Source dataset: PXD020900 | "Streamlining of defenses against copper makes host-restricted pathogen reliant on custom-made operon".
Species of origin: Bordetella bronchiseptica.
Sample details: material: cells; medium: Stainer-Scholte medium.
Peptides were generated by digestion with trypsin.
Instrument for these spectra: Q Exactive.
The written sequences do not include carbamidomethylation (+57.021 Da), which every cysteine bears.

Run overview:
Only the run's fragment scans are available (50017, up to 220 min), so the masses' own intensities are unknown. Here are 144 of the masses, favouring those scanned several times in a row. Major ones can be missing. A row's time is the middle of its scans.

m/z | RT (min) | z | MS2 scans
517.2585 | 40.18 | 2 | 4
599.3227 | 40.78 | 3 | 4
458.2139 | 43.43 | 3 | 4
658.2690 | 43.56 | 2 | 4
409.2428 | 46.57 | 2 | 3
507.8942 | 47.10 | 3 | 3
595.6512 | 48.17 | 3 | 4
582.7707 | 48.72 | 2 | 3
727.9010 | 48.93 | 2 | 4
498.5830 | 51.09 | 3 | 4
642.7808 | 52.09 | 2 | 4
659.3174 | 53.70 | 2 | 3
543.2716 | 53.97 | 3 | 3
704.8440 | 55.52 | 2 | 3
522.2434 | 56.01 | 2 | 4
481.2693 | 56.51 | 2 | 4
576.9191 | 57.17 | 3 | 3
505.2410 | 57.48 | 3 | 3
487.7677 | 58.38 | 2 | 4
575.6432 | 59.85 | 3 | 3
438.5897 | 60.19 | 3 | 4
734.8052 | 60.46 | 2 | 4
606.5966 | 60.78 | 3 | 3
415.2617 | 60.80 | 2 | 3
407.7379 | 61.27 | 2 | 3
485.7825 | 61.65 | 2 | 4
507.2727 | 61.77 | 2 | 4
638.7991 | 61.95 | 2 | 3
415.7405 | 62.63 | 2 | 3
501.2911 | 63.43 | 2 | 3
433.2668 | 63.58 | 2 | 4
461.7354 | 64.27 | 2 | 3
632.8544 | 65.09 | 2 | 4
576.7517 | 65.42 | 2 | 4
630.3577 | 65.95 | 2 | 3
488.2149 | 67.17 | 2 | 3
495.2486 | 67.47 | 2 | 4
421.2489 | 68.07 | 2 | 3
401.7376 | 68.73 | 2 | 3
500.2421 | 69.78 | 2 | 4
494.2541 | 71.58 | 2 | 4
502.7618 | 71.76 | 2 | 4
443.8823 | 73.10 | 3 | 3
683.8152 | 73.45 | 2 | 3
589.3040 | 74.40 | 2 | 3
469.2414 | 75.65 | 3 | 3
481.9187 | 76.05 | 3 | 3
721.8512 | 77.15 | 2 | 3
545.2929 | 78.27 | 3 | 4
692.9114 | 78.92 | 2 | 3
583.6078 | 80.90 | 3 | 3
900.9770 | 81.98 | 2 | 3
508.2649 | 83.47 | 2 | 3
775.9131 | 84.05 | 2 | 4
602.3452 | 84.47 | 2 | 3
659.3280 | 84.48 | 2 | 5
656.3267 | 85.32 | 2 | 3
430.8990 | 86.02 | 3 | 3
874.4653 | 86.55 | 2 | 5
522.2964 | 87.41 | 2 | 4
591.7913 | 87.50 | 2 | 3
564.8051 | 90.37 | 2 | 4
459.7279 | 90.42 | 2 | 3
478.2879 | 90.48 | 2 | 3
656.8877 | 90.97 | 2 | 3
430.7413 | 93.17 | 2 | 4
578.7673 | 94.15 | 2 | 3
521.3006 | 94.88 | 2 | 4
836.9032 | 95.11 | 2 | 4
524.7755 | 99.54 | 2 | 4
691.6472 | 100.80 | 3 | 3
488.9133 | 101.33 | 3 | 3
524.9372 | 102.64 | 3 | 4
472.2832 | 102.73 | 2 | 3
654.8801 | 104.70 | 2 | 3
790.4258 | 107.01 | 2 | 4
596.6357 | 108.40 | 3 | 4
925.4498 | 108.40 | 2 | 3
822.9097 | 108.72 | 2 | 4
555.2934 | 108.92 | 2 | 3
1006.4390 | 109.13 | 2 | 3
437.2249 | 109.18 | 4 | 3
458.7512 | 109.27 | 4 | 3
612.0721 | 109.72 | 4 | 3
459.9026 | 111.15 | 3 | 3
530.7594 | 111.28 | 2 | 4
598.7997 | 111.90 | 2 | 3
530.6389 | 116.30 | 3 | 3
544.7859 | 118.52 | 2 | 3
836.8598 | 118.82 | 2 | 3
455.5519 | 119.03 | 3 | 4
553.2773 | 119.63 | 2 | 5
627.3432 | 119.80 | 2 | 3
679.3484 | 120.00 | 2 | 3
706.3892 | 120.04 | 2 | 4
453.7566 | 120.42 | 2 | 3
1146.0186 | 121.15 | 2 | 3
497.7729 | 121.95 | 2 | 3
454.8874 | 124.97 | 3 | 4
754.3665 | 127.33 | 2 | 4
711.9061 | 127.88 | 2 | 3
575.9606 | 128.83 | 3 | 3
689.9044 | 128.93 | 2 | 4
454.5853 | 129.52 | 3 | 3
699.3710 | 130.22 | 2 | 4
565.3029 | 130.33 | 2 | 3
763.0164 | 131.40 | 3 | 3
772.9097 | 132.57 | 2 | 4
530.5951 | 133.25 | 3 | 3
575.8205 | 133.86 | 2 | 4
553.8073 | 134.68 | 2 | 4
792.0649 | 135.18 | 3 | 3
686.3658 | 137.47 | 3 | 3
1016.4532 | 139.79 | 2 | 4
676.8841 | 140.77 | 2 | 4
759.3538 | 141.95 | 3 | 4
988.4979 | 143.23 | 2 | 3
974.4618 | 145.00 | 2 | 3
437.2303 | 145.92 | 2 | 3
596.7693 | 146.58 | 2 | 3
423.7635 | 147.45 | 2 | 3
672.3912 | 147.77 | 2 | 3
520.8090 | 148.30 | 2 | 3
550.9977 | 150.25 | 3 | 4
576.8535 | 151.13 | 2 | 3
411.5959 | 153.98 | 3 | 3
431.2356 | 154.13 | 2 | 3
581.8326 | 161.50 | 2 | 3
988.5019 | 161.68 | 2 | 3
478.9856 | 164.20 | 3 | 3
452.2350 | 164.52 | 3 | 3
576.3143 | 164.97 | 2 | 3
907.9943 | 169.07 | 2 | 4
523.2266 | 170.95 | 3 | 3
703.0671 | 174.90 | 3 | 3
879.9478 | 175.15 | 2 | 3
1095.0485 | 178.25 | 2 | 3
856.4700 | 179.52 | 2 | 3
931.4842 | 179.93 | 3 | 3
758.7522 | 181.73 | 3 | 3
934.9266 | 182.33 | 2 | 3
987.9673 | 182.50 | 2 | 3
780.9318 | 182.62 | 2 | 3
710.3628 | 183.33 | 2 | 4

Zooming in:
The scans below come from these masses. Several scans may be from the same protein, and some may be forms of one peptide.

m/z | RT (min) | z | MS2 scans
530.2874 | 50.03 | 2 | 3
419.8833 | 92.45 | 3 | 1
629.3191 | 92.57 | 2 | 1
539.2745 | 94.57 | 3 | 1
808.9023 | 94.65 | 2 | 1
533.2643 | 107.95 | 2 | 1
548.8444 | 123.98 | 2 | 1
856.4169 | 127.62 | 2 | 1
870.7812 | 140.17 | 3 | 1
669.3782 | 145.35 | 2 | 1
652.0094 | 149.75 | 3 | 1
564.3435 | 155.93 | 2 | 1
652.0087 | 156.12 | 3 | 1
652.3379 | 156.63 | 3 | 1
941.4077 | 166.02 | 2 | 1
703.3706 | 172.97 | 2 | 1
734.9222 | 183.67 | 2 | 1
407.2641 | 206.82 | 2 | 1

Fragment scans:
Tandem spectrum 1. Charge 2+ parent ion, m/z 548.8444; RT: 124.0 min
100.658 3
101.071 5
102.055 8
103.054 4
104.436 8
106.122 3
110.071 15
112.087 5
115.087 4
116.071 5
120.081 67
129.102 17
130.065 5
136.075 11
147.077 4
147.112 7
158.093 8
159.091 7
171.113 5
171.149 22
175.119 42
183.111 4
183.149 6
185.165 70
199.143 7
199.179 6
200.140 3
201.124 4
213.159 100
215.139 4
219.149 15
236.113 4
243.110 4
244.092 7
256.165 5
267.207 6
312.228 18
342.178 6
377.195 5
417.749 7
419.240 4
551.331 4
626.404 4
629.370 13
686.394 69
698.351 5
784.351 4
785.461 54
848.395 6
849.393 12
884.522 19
Assigned peaks: 175.119 is y1 +R, 629.370 is y7, 686.394 is y8 +G, 785.461 is y9 +V, 884.522 is y10 +V, 213.159 is b2 +VL, 312.228 is b3 +V, 158.093 is y1-NH3, 185.165 is a2, 171.113 is internal-AV, 171.149 is internal-VV-CO, 199.143 is internal-VV, 243.110 is internal-GGGA, 256.165 is internal-VVG, 112.087 is R-NH3 immonium
Peptide matches:
#1 VLVVGGGAVAVR 90%

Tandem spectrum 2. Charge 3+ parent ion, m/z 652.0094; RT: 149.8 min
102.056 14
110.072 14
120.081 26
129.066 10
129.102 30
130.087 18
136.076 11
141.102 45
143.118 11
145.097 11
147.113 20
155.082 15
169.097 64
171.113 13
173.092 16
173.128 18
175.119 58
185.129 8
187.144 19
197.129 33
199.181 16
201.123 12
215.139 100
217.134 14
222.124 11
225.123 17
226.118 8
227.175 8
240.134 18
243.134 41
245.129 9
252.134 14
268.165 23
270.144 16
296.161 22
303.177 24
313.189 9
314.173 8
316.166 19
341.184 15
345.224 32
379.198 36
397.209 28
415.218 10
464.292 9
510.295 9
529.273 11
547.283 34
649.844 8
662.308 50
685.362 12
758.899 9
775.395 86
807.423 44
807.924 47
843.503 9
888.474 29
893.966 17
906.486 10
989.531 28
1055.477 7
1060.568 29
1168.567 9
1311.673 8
Assigned peaks: 175.119 is y1 +R, 303.177 is y2 +Q, 529.273 is y4 +PE, 415.218 is y7 2+ +GSR, 649.844 is y11 2+, 758.899 is y13 2+ +FA, 807.423 is y14 2+ +P, 169.097 is b2 +AP, 240.134 is b3 +A, 341.184 is b4 +T, 1055.477 is y9-NH3, 1168.567 is y10-NH3, 222.124 is b3-H2O, 141.102 is a2, 313.189 is a4, 252.134 is internal-PAT-H2O, 270.144 is internal-PAT, 316.166 is internal-PFA, 102.056 is E immonium, 120.081 is F immonium, 807.924 is y14 2+ isotope
Peptide matches:
#1 APATPFALIENGSRPEQR 98%
Probable second peptide in the scan: ELATIIDSDAVR [z=2] - 243.134 is b2, 314.173 is b3, 345.224 is y3, 547.283 is y5, 662.308 is y6, 775.395 is y7, 888.474 is y8, 989.531 is y9, 1060.568 is y10

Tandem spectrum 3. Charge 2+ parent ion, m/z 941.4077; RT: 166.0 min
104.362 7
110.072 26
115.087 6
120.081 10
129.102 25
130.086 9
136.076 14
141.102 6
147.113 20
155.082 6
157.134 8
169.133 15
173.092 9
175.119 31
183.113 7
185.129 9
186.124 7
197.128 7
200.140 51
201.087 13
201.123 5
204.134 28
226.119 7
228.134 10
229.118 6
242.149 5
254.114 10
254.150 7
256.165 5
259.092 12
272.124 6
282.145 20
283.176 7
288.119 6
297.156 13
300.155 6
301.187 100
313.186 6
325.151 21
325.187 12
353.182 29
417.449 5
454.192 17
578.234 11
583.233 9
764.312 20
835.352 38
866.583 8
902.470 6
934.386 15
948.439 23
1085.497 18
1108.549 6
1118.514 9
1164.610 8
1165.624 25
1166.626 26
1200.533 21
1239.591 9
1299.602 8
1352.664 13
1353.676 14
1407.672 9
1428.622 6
Assigned peaks: 175.119 is y1 +R, 578.234 is y4 +CNE, 764.312 is y5 +W, 835.352 is y6 +A, 948.439 is y7 +L, 1085.497 is y8 +H, 1200.533 is y9 +D, 1299.602 is y10 +V, 1428.622 is y11 +E, 254.114 is b3 +(-17.03)-QAA, 325.151 is b4 +A, 454.192 is b5 +E, 583.233 is b6 +E, 934.386 is b9 +VDH, 1118.514 is b11 +LA, 155.082 is a2, 226.119 is a3, 297.156 is a4, 272.124 is internal-AAE, 110.072 is H immonium
Peptide matches:
#1 (-17.03)-QAAAEEVDHLAWCNER 90%

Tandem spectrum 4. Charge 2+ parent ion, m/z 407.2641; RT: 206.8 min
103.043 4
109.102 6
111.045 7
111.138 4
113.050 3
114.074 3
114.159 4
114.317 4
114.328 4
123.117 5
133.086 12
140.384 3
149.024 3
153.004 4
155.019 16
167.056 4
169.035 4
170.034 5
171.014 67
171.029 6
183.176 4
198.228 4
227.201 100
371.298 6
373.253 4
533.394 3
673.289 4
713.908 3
Assigned peaks: 373.253 is y3 +VVR
Peptide matches:
#1 AGRRVVR 30%
#2 none of these 70%

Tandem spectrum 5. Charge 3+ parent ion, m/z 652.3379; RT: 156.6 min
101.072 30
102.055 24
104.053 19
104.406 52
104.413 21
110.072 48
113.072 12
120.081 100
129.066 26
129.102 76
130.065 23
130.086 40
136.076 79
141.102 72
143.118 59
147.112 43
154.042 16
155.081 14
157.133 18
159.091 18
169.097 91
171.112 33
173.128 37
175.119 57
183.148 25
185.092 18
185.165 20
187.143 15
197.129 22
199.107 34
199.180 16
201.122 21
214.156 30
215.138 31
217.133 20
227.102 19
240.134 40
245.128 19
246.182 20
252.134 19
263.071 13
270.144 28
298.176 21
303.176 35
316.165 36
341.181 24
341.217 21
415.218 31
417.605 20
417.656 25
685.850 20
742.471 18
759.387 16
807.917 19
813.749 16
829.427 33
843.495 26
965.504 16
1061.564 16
Compared with scan 2, the neutral mass is about 0.99 Da heavier. The peaks in common include scan 2's b2, b3, b4, y1, y2 and y7 2+. Shifted by that mass, divided by the ion's charge: scan 2's y13 2+ to 759.387, y14 2+ to 807.917.
Assigned peaks: 175.119 is y1 +R, 303.176 is y2 +Q, 829.427 is y7, 415.218 is y7 2+, 685.850 is y12 2+, 759.387 is y13 2+ +F, 807.917 is y14 2+ +P, 169.097 is b2 +AP, 240.134 is b3 +A, 341.181 is b4 +T, 141.102 is a2, 252.134 is internal-PAT-H2O, 270.144 is internal-PAT, 316.165 is internal-PFA, 101.072 is Q immonium, 102.055 is E immonium, 120.081 is F immonium
Peptide matches:
#1 APATPFALIEN(+0.98)GSRPEQR 85%
#2 none of these 15%

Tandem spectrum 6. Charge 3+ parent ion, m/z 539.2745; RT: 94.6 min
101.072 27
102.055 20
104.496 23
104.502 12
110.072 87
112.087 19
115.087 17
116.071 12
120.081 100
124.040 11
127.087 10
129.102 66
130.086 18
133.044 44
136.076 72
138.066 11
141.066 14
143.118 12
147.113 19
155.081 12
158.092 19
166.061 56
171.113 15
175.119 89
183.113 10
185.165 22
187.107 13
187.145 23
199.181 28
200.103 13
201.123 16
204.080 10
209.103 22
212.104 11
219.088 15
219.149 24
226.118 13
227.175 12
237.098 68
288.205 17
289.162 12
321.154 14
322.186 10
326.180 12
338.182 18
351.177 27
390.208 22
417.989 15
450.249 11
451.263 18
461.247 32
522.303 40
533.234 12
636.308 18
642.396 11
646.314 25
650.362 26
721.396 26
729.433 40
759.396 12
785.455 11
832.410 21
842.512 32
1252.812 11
Assigned peaks: 175.119 is y1 +R, 338.182 is y2 +Y, 451.263 is y3 +L, 522.303 is y4 +A, 650.362 is y5 +Q, 721.396 is y6 +A, 351.177 is b3 +VNH, 450.249 is b4 +V, 636.308 is b6 +GE, 158.092 is y1-NH3, 321.154 is y2-NH3, 101.072 is Q immonium, 102.055 is E immonium, 110.072 is H immonium, 112.087 is R-NH3 immonium, 133.044 is C(cam) immonium, 136.076 is Y immonium
Peptide matches:
#1 VNHVGEVCAQALYR 99%

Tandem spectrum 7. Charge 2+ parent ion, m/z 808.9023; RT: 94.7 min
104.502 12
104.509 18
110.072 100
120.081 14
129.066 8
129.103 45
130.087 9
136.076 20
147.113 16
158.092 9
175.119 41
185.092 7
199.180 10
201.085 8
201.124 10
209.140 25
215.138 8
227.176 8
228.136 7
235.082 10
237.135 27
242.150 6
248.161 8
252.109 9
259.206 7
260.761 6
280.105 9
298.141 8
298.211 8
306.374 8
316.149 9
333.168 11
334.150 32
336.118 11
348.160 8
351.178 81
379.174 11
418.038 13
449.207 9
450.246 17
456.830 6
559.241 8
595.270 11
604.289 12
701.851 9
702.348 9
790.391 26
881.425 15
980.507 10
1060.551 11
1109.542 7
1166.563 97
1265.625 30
Assigned peaks: 175.119 is y1 +R, 881.425 is y7, 980.507 is y8 +V, 1109.542 is y9 +E, 1166.563 is y10 +G, 1265.625 is y11 +V, 701.851 is y12 2+ +H, 351.178 is b3 +VNH, 450.246 is b4 +V, 158.092 is y1-NH3, 333.168 is b3-H2O, 334.150 is b3-NH3, 209.140 is internal-HV-CO, 237.135 is internal-HV, 252.109 is internal-NH, 110.072 is H immonium, 136.076 is Y immonium, 702.348 is y12 2+ isotope
Peptide matches:
#1 VNHVGEVCAQALYR selected as M+1 99%

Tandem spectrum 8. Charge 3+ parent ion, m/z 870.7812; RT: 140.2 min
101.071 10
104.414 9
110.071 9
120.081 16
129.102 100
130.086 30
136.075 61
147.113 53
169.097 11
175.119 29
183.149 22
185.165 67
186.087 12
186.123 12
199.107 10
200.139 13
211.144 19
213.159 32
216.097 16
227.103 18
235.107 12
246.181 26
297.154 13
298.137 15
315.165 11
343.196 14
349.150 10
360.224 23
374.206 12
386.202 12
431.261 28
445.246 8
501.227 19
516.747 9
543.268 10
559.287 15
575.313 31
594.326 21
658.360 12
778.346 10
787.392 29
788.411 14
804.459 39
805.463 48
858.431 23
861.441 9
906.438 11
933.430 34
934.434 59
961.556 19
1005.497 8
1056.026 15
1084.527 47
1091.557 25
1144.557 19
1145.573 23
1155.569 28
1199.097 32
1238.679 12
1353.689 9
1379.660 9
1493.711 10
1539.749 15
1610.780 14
Assigned peaks: 175.119 is y1 +R, 575.313 is y5, 787.392 is y7 +PD, 858.431 is y8 +A, 1084.527 is y10 +PE, 1155.569 is y11 +A, 1005.497 is y19 2+, 1056.026 is y20 2+ +T, 1091.557 is y21 2+ +A, 1199.097 is y24 2+ +SGA, 213.159 is b2 +VL, 185.165 is a2, 216.097 is internal-SGA, 297.154 is internal-PAQ, 298.137 is internal-APE, 315.165 is internal-AATA, 101.071 is Q immonium, 136.075 is Y immonium
Peptide matches:
#1 VLSGAATAARPYPAQAPEAPDALSER selected as M+1 90%

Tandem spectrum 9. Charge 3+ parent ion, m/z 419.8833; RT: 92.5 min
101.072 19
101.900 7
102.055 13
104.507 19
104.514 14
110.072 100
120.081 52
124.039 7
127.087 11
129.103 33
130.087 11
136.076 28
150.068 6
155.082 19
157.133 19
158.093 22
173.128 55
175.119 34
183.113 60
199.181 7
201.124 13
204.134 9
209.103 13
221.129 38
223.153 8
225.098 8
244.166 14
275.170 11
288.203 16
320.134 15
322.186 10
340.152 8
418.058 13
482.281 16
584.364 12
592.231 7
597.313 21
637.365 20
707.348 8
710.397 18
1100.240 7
Assigned peaks: 175.119 is y1 +R, 288.203 is y2 +L, 482.281 is y4 +GH, 597.313 is y5 +D, 710.397 is y6 +L, 340.152 is b3 +(-17.03)-QVE, 158.093 is y1-NH3, 183.113 is a2, 322.186 is internal-AHL, 101.072 is Q immonium, 102.055 is E immonium, 110.072 is H immonium
Peptide matches:
#1 (-17.03)-QVEAHLDGHLR 99%

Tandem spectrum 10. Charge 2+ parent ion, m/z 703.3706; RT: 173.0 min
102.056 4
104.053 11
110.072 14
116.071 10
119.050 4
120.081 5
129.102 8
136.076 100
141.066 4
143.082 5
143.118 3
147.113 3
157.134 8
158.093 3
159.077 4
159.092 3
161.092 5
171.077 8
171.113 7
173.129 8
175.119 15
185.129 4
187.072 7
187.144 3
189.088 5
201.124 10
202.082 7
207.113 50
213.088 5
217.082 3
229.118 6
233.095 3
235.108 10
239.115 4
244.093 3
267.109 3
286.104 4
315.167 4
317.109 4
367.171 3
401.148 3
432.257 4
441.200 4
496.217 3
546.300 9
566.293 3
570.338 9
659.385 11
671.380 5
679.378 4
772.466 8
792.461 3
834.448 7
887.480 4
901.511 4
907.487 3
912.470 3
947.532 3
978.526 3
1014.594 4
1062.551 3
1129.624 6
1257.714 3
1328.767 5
Assigned peaks: 175.119 is y1 +R, 566.293 is y4 +LYD, 679.378 is y5 +I, 792.461 is y6 +I, 907.487 is y7 +D, 978.526 is y8 +A, 185.129 is b2 +AL, 158.093 is y1-NH3, 157.134 is a2, 102.056 is E immonium, 136.076 is Y immonium
Peptide matches:
#1 ALNEADIILYDR 95%
Probable second peptide in the scan: AYSTDSNMLGATHEAKDLELLNSGIR [z=4] - 235.108 is b2, 432.257 is y4, 546.300 is y5, 659.385 is y6, 772.466 is y7, 901.511 is y8, 1014.594 is y9, 1129.624 is y10, 1257.714 is y11

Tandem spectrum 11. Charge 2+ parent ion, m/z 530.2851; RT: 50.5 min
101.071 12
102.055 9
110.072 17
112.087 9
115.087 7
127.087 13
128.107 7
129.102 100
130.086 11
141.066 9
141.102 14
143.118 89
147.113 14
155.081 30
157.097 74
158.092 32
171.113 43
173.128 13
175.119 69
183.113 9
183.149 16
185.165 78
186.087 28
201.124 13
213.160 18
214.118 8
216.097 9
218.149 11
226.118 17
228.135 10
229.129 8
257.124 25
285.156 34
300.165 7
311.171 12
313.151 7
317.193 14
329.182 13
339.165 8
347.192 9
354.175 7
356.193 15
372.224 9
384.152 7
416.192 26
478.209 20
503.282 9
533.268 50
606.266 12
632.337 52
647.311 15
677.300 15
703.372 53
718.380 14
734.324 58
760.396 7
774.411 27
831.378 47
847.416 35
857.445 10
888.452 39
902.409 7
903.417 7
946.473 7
Assigned peaks: 175.119 is y1 +R, 317.193 is y3 +AA, 533.268 is y5 +SE, 632.337 is y6 +V, 703.372 is y7 +A, 774.411 is y8 +A, 888.452 is y9 +N, 171.113 is b2 +AV, 285.156 is b3 +N, 356.193 is b4 +A, 158.092 is y1-NH3, 229.129 is y2-NH3, 300.165 is y3-NH3, 339.165 is b4-NH3, 143.118 is a2, 257.124 is internal-NAA, 329.182 is internal-AAVS, 102.055 is E immonium, 112.087 is R-NH3 immonium
Peptide matches:
#1 AVNAAVSEAAR selected as M+1 99%

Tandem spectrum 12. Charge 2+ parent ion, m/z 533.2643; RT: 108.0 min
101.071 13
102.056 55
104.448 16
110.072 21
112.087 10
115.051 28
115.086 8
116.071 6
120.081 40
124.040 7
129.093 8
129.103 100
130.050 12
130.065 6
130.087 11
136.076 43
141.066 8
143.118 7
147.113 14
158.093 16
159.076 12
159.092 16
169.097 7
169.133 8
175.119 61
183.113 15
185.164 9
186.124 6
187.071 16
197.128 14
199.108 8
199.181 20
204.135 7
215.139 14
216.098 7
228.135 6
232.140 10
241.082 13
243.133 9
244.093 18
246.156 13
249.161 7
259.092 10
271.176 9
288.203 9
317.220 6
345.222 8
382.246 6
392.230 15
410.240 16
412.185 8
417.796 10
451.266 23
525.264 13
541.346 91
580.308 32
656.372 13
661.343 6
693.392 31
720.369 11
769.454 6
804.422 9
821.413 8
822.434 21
Assigned peaks: 175.119 is y1 +R, 288.203 is y2 +L, 451.266 is y3 +Y, 580.308 is y4 +E, 693.392 is y5 +L, 822.434 is y6 +E, 115.051 is b2 +GG, 244.093 is b3 +E, 158.093 is y1-NH3, 271.176 is y2-NH3, 804.422 is y6-H2O, 216.098 is a3, 102.056 is E immonium, 112.087 is R-NH3 immonium, 136.076 is Y immonium
Peptide matches:
#1 GGEELEYLR 99%

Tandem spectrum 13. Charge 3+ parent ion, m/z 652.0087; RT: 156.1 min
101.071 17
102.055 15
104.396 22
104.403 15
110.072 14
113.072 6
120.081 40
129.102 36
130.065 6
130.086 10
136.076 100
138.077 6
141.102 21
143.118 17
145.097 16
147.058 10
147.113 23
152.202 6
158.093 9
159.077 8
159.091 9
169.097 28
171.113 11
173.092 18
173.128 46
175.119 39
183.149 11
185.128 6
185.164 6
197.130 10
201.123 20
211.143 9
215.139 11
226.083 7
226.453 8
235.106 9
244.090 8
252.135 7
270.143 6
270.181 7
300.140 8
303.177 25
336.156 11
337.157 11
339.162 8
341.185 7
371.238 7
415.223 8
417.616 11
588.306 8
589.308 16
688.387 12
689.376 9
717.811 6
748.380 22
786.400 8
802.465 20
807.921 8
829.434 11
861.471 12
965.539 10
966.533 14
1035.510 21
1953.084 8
The same precursor as scan 2, but 6 min later. Recurring here: scan 2's b2, b4, y1, y2 and y7 2+.
Assigned peaks: 175.119 is y1 +R, 303.177 is y2 +Q, 829.434 is y7, 415.223 is y7 2+, 169.097 is b2 +AP, 341.185 is b4 +AT, 158.093 is y1-NH3, 141.102 is a2, 101.071 is Q immonium, 102.055 is E immonium, 120.081 is F immonium
Peptide matches:
#1 APATPFALIENGSRPEQR 90%

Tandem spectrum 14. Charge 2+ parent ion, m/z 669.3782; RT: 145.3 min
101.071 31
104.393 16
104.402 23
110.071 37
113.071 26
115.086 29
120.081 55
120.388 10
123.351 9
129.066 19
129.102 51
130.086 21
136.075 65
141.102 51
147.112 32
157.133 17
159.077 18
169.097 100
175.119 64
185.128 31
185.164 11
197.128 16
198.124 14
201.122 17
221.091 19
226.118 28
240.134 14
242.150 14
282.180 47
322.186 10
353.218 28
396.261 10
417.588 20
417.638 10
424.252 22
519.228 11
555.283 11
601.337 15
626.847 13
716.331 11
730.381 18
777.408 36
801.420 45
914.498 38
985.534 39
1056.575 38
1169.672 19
Assigned peaks: 175.119 is y1 +R, 601.337 is y6, 730.381 is y7 +E, 801.420 is y8 +A, 914.498 is y9 +L, 985.534 is y10 +A, 1056.575 is y11 +A, 1169.672 is y12 +L, 169.097 is b2 +PA, 282.180 is b3 +L, 353.218 is b4 +A, 424.252 is b5 +A, 141.102 is a2, 396.261 is a5, 157.133 is internal-AL-CO, 185.128 is internal-AL, 242.150 is internal-GIA, 101.071 is Q immonium
Peptide matches:
#1 PALAALAEQGGIAR 99%

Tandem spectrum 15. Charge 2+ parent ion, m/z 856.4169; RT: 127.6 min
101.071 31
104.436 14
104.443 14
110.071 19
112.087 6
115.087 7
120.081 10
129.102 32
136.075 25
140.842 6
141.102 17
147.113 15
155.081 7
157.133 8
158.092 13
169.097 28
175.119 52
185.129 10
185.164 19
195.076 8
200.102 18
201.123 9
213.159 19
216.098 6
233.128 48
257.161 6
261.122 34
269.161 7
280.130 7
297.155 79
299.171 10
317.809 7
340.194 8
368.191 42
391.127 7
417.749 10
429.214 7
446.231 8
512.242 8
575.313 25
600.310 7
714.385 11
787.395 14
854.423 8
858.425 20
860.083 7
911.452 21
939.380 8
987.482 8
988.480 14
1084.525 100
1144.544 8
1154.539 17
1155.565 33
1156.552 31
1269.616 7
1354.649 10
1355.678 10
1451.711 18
Assigned peaks: 175.119 is y1 +R, 575.313 is y5, 787.395 is y7 +PD, 858.425 is y8 +A, 987.482 is y9 +E, 1084.525 is y10 +P, 1155.565 is y11 +A, 1354.649 is y13 +AQ, 1451.711 is y14 +P, 261.122 is b2 +PY, 429.214 is b4 +PA, 158.092 is y1-NH3, 233.128 is a2, 297.155 is internal-PAQ, 368.191 is internal-PAQA, 101.071 is Q immonium, 112.087 is R-NH3 immonium, 136.075 is Y immonium
Peptide matches:
#1 PYPAQAPEAPDALSER 99%

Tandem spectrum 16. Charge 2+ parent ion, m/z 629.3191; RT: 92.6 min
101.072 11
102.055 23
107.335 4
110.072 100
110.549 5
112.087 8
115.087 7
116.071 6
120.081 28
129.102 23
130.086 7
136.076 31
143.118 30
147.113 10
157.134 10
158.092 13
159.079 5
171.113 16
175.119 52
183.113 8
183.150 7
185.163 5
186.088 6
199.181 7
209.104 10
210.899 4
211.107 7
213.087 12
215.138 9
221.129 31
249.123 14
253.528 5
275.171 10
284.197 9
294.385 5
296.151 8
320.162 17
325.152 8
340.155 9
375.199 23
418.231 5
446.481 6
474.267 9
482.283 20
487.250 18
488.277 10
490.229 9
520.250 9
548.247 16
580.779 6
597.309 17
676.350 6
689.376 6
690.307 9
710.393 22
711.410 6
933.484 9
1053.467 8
Same neutral mass as scan 9, in a different charge state and at about the same time. The peaks in common include scan 9's b3, y1, y4, y5 and y6.
Assigned peaks: 175.119 is y1 +R, 482.283 is y4 +GHL, 597.309 is y5 +D, 710.393 is y6 +L, 211.107 is b2 +(-17.03)-QV, 340.155 is b3 +E, 548.247 is b5 +AH, 158.092 is y1-NH3, 183.113 is a2, 520.250 is a5, 101.072 is Q immonium, 102.055 is E immonium, 110.072 is H immonium, 112.087 is R-NH3 immonium
Peptide matches:
#1 (-17.03)-QVEAHLDGHLR 99%

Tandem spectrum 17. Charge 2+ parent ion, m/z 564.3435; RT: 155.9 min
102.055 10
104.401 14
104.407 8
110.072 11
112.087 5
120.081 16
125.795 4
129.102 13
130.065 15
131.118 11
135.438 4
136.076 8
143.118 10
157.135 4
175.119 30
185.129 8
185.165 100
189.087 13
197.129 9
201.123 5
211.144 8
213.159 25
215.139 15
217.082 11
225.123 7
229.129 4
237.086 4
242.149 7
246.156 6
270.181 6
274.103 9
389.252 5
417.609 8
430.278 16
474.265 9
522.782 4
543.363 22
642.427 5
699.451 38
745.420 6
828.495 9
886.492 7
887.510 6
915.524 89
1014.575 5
Assigned peaks: 175.119 is y1 +R, 246.156 is y2 +A, 430.278 is y4 +AL, 543.363 is y5 +L, 642.427 is y6 +V, 699.451 is y7 +G, 828.495 is y8 +E, 915.524 is y9 +S, 213.159 is b2 +LV, 229.129 is y2-NH3, 185.165 is a2, 157.135 is internal-LA-CO, 185.129 is internal-LA, 189.087 is internal-SE-CO, 217.082 is internal-SE, 270.181 is internal-GVL, 274.103 is internal-SEG, 102.055 is E immonium, 112.087 is R-NH3 immonium
Peptide matches:
#1 LVSEGVLALAR 99%

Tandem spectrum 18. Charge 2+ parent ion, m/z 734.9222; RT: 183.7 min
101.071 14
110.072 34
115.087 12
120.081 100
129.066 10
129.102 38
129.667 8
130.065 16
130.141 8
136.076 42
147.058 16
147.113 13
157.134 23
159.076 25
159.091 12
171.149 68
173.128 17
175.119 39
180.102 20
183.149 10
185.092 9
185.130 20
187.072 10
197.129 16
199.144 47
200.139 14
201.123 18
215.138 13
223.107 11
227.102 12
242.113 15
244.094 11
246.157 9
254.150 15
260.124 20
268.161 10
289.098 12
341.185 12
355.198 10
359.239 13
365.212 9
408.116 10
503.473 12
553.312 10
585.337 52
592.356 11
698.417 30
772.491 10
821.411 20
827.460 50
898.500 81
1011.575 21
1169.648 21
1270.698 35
Assigned peaks: 175.119 is y1 +R, 246.157 is y2 +A, 359.239 is y3 +I, 585.337 is y5 +PE, 698.417 is y6 +L, 827.460 is y7 +E, 898.500 is y8 +A, 1011.575 is y9 +L, 1169.648 is y11 +GT, 1270.698 is y12 +T, 199.144 is b2 +VV, 171.149 is a2, 242.113 is internal-TGT-H2O, 260.124 is internal-TGT
Peptide matches:
#1 VVTGTLAELPEIAR 99%

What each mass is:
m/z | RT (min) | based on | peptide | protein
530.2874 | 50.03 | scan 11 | AVNAAVSEAAR selected as M+1 | cysG
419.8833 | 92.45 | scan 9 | (-17.03)-QVEAHLDGHLR | coq7
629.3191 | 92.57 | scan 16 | (-17.03)-QVEAHLDGHLR | coq7
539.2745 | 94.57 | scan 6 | VNHVGEVCAQALYR | coq7
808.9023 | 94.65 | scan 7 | VNHVGEVCAQALYR selected as M+1 | coq7
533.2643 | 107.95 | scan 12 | GGEELEYLR | cysG
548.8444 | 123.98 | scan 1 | VLVVGGGAVAVR | cysG
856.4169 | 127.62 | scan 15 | PYPAQAPEAPDALSER | coq7
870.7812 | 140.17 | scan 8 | VLSGAATAARPYPAQAPEAPDALSER selected as M+1 | coq7
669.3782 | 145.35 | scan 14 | PALAALAEQGGIAR | cysG
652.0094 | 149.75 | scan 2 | APATPFALIENGSRPEQR | cysG
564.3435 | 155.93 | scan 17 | LVSEGVLALAR | cysG
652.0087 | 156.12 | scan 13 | APATPFALIENGSRPEQR | cysG
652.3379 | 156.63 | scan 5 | APATPFALIEN(+0.98)GSRPEQR | cysG
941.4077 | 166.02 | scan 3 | (-17.03)-QAAAEEVDHLAWCNER | coq7
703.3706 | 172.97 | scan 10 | ALNEADIILYDR | cysG
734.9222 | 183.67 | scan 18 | VVTGTLAELPEIAR | cysG
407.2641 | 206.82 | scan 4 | AGRRVVR (only a guess) | cysG, if the peptide is right

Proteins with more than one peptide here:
- Scans 1, 2, 5, 10, 11, 12, 13, 14, 17 and 18: 8 peptides of Siroheme synthase (cysG, Q7WMM4). These scans cover residues 15-26, 47-60, 84-94, 238-260, 311-319 and 402-433 of its 473 residues. Scan 4 may belong here too.
- Scans 3, 6, 7, 8, 9, 15 and 16: 5 peptides of 3-demethoxyubiquinol 3-hydroxylase (coq7, Q7WP11). These scans cover residues 30-55, 66-79, 96-111 and 155-165 of its 222 residues.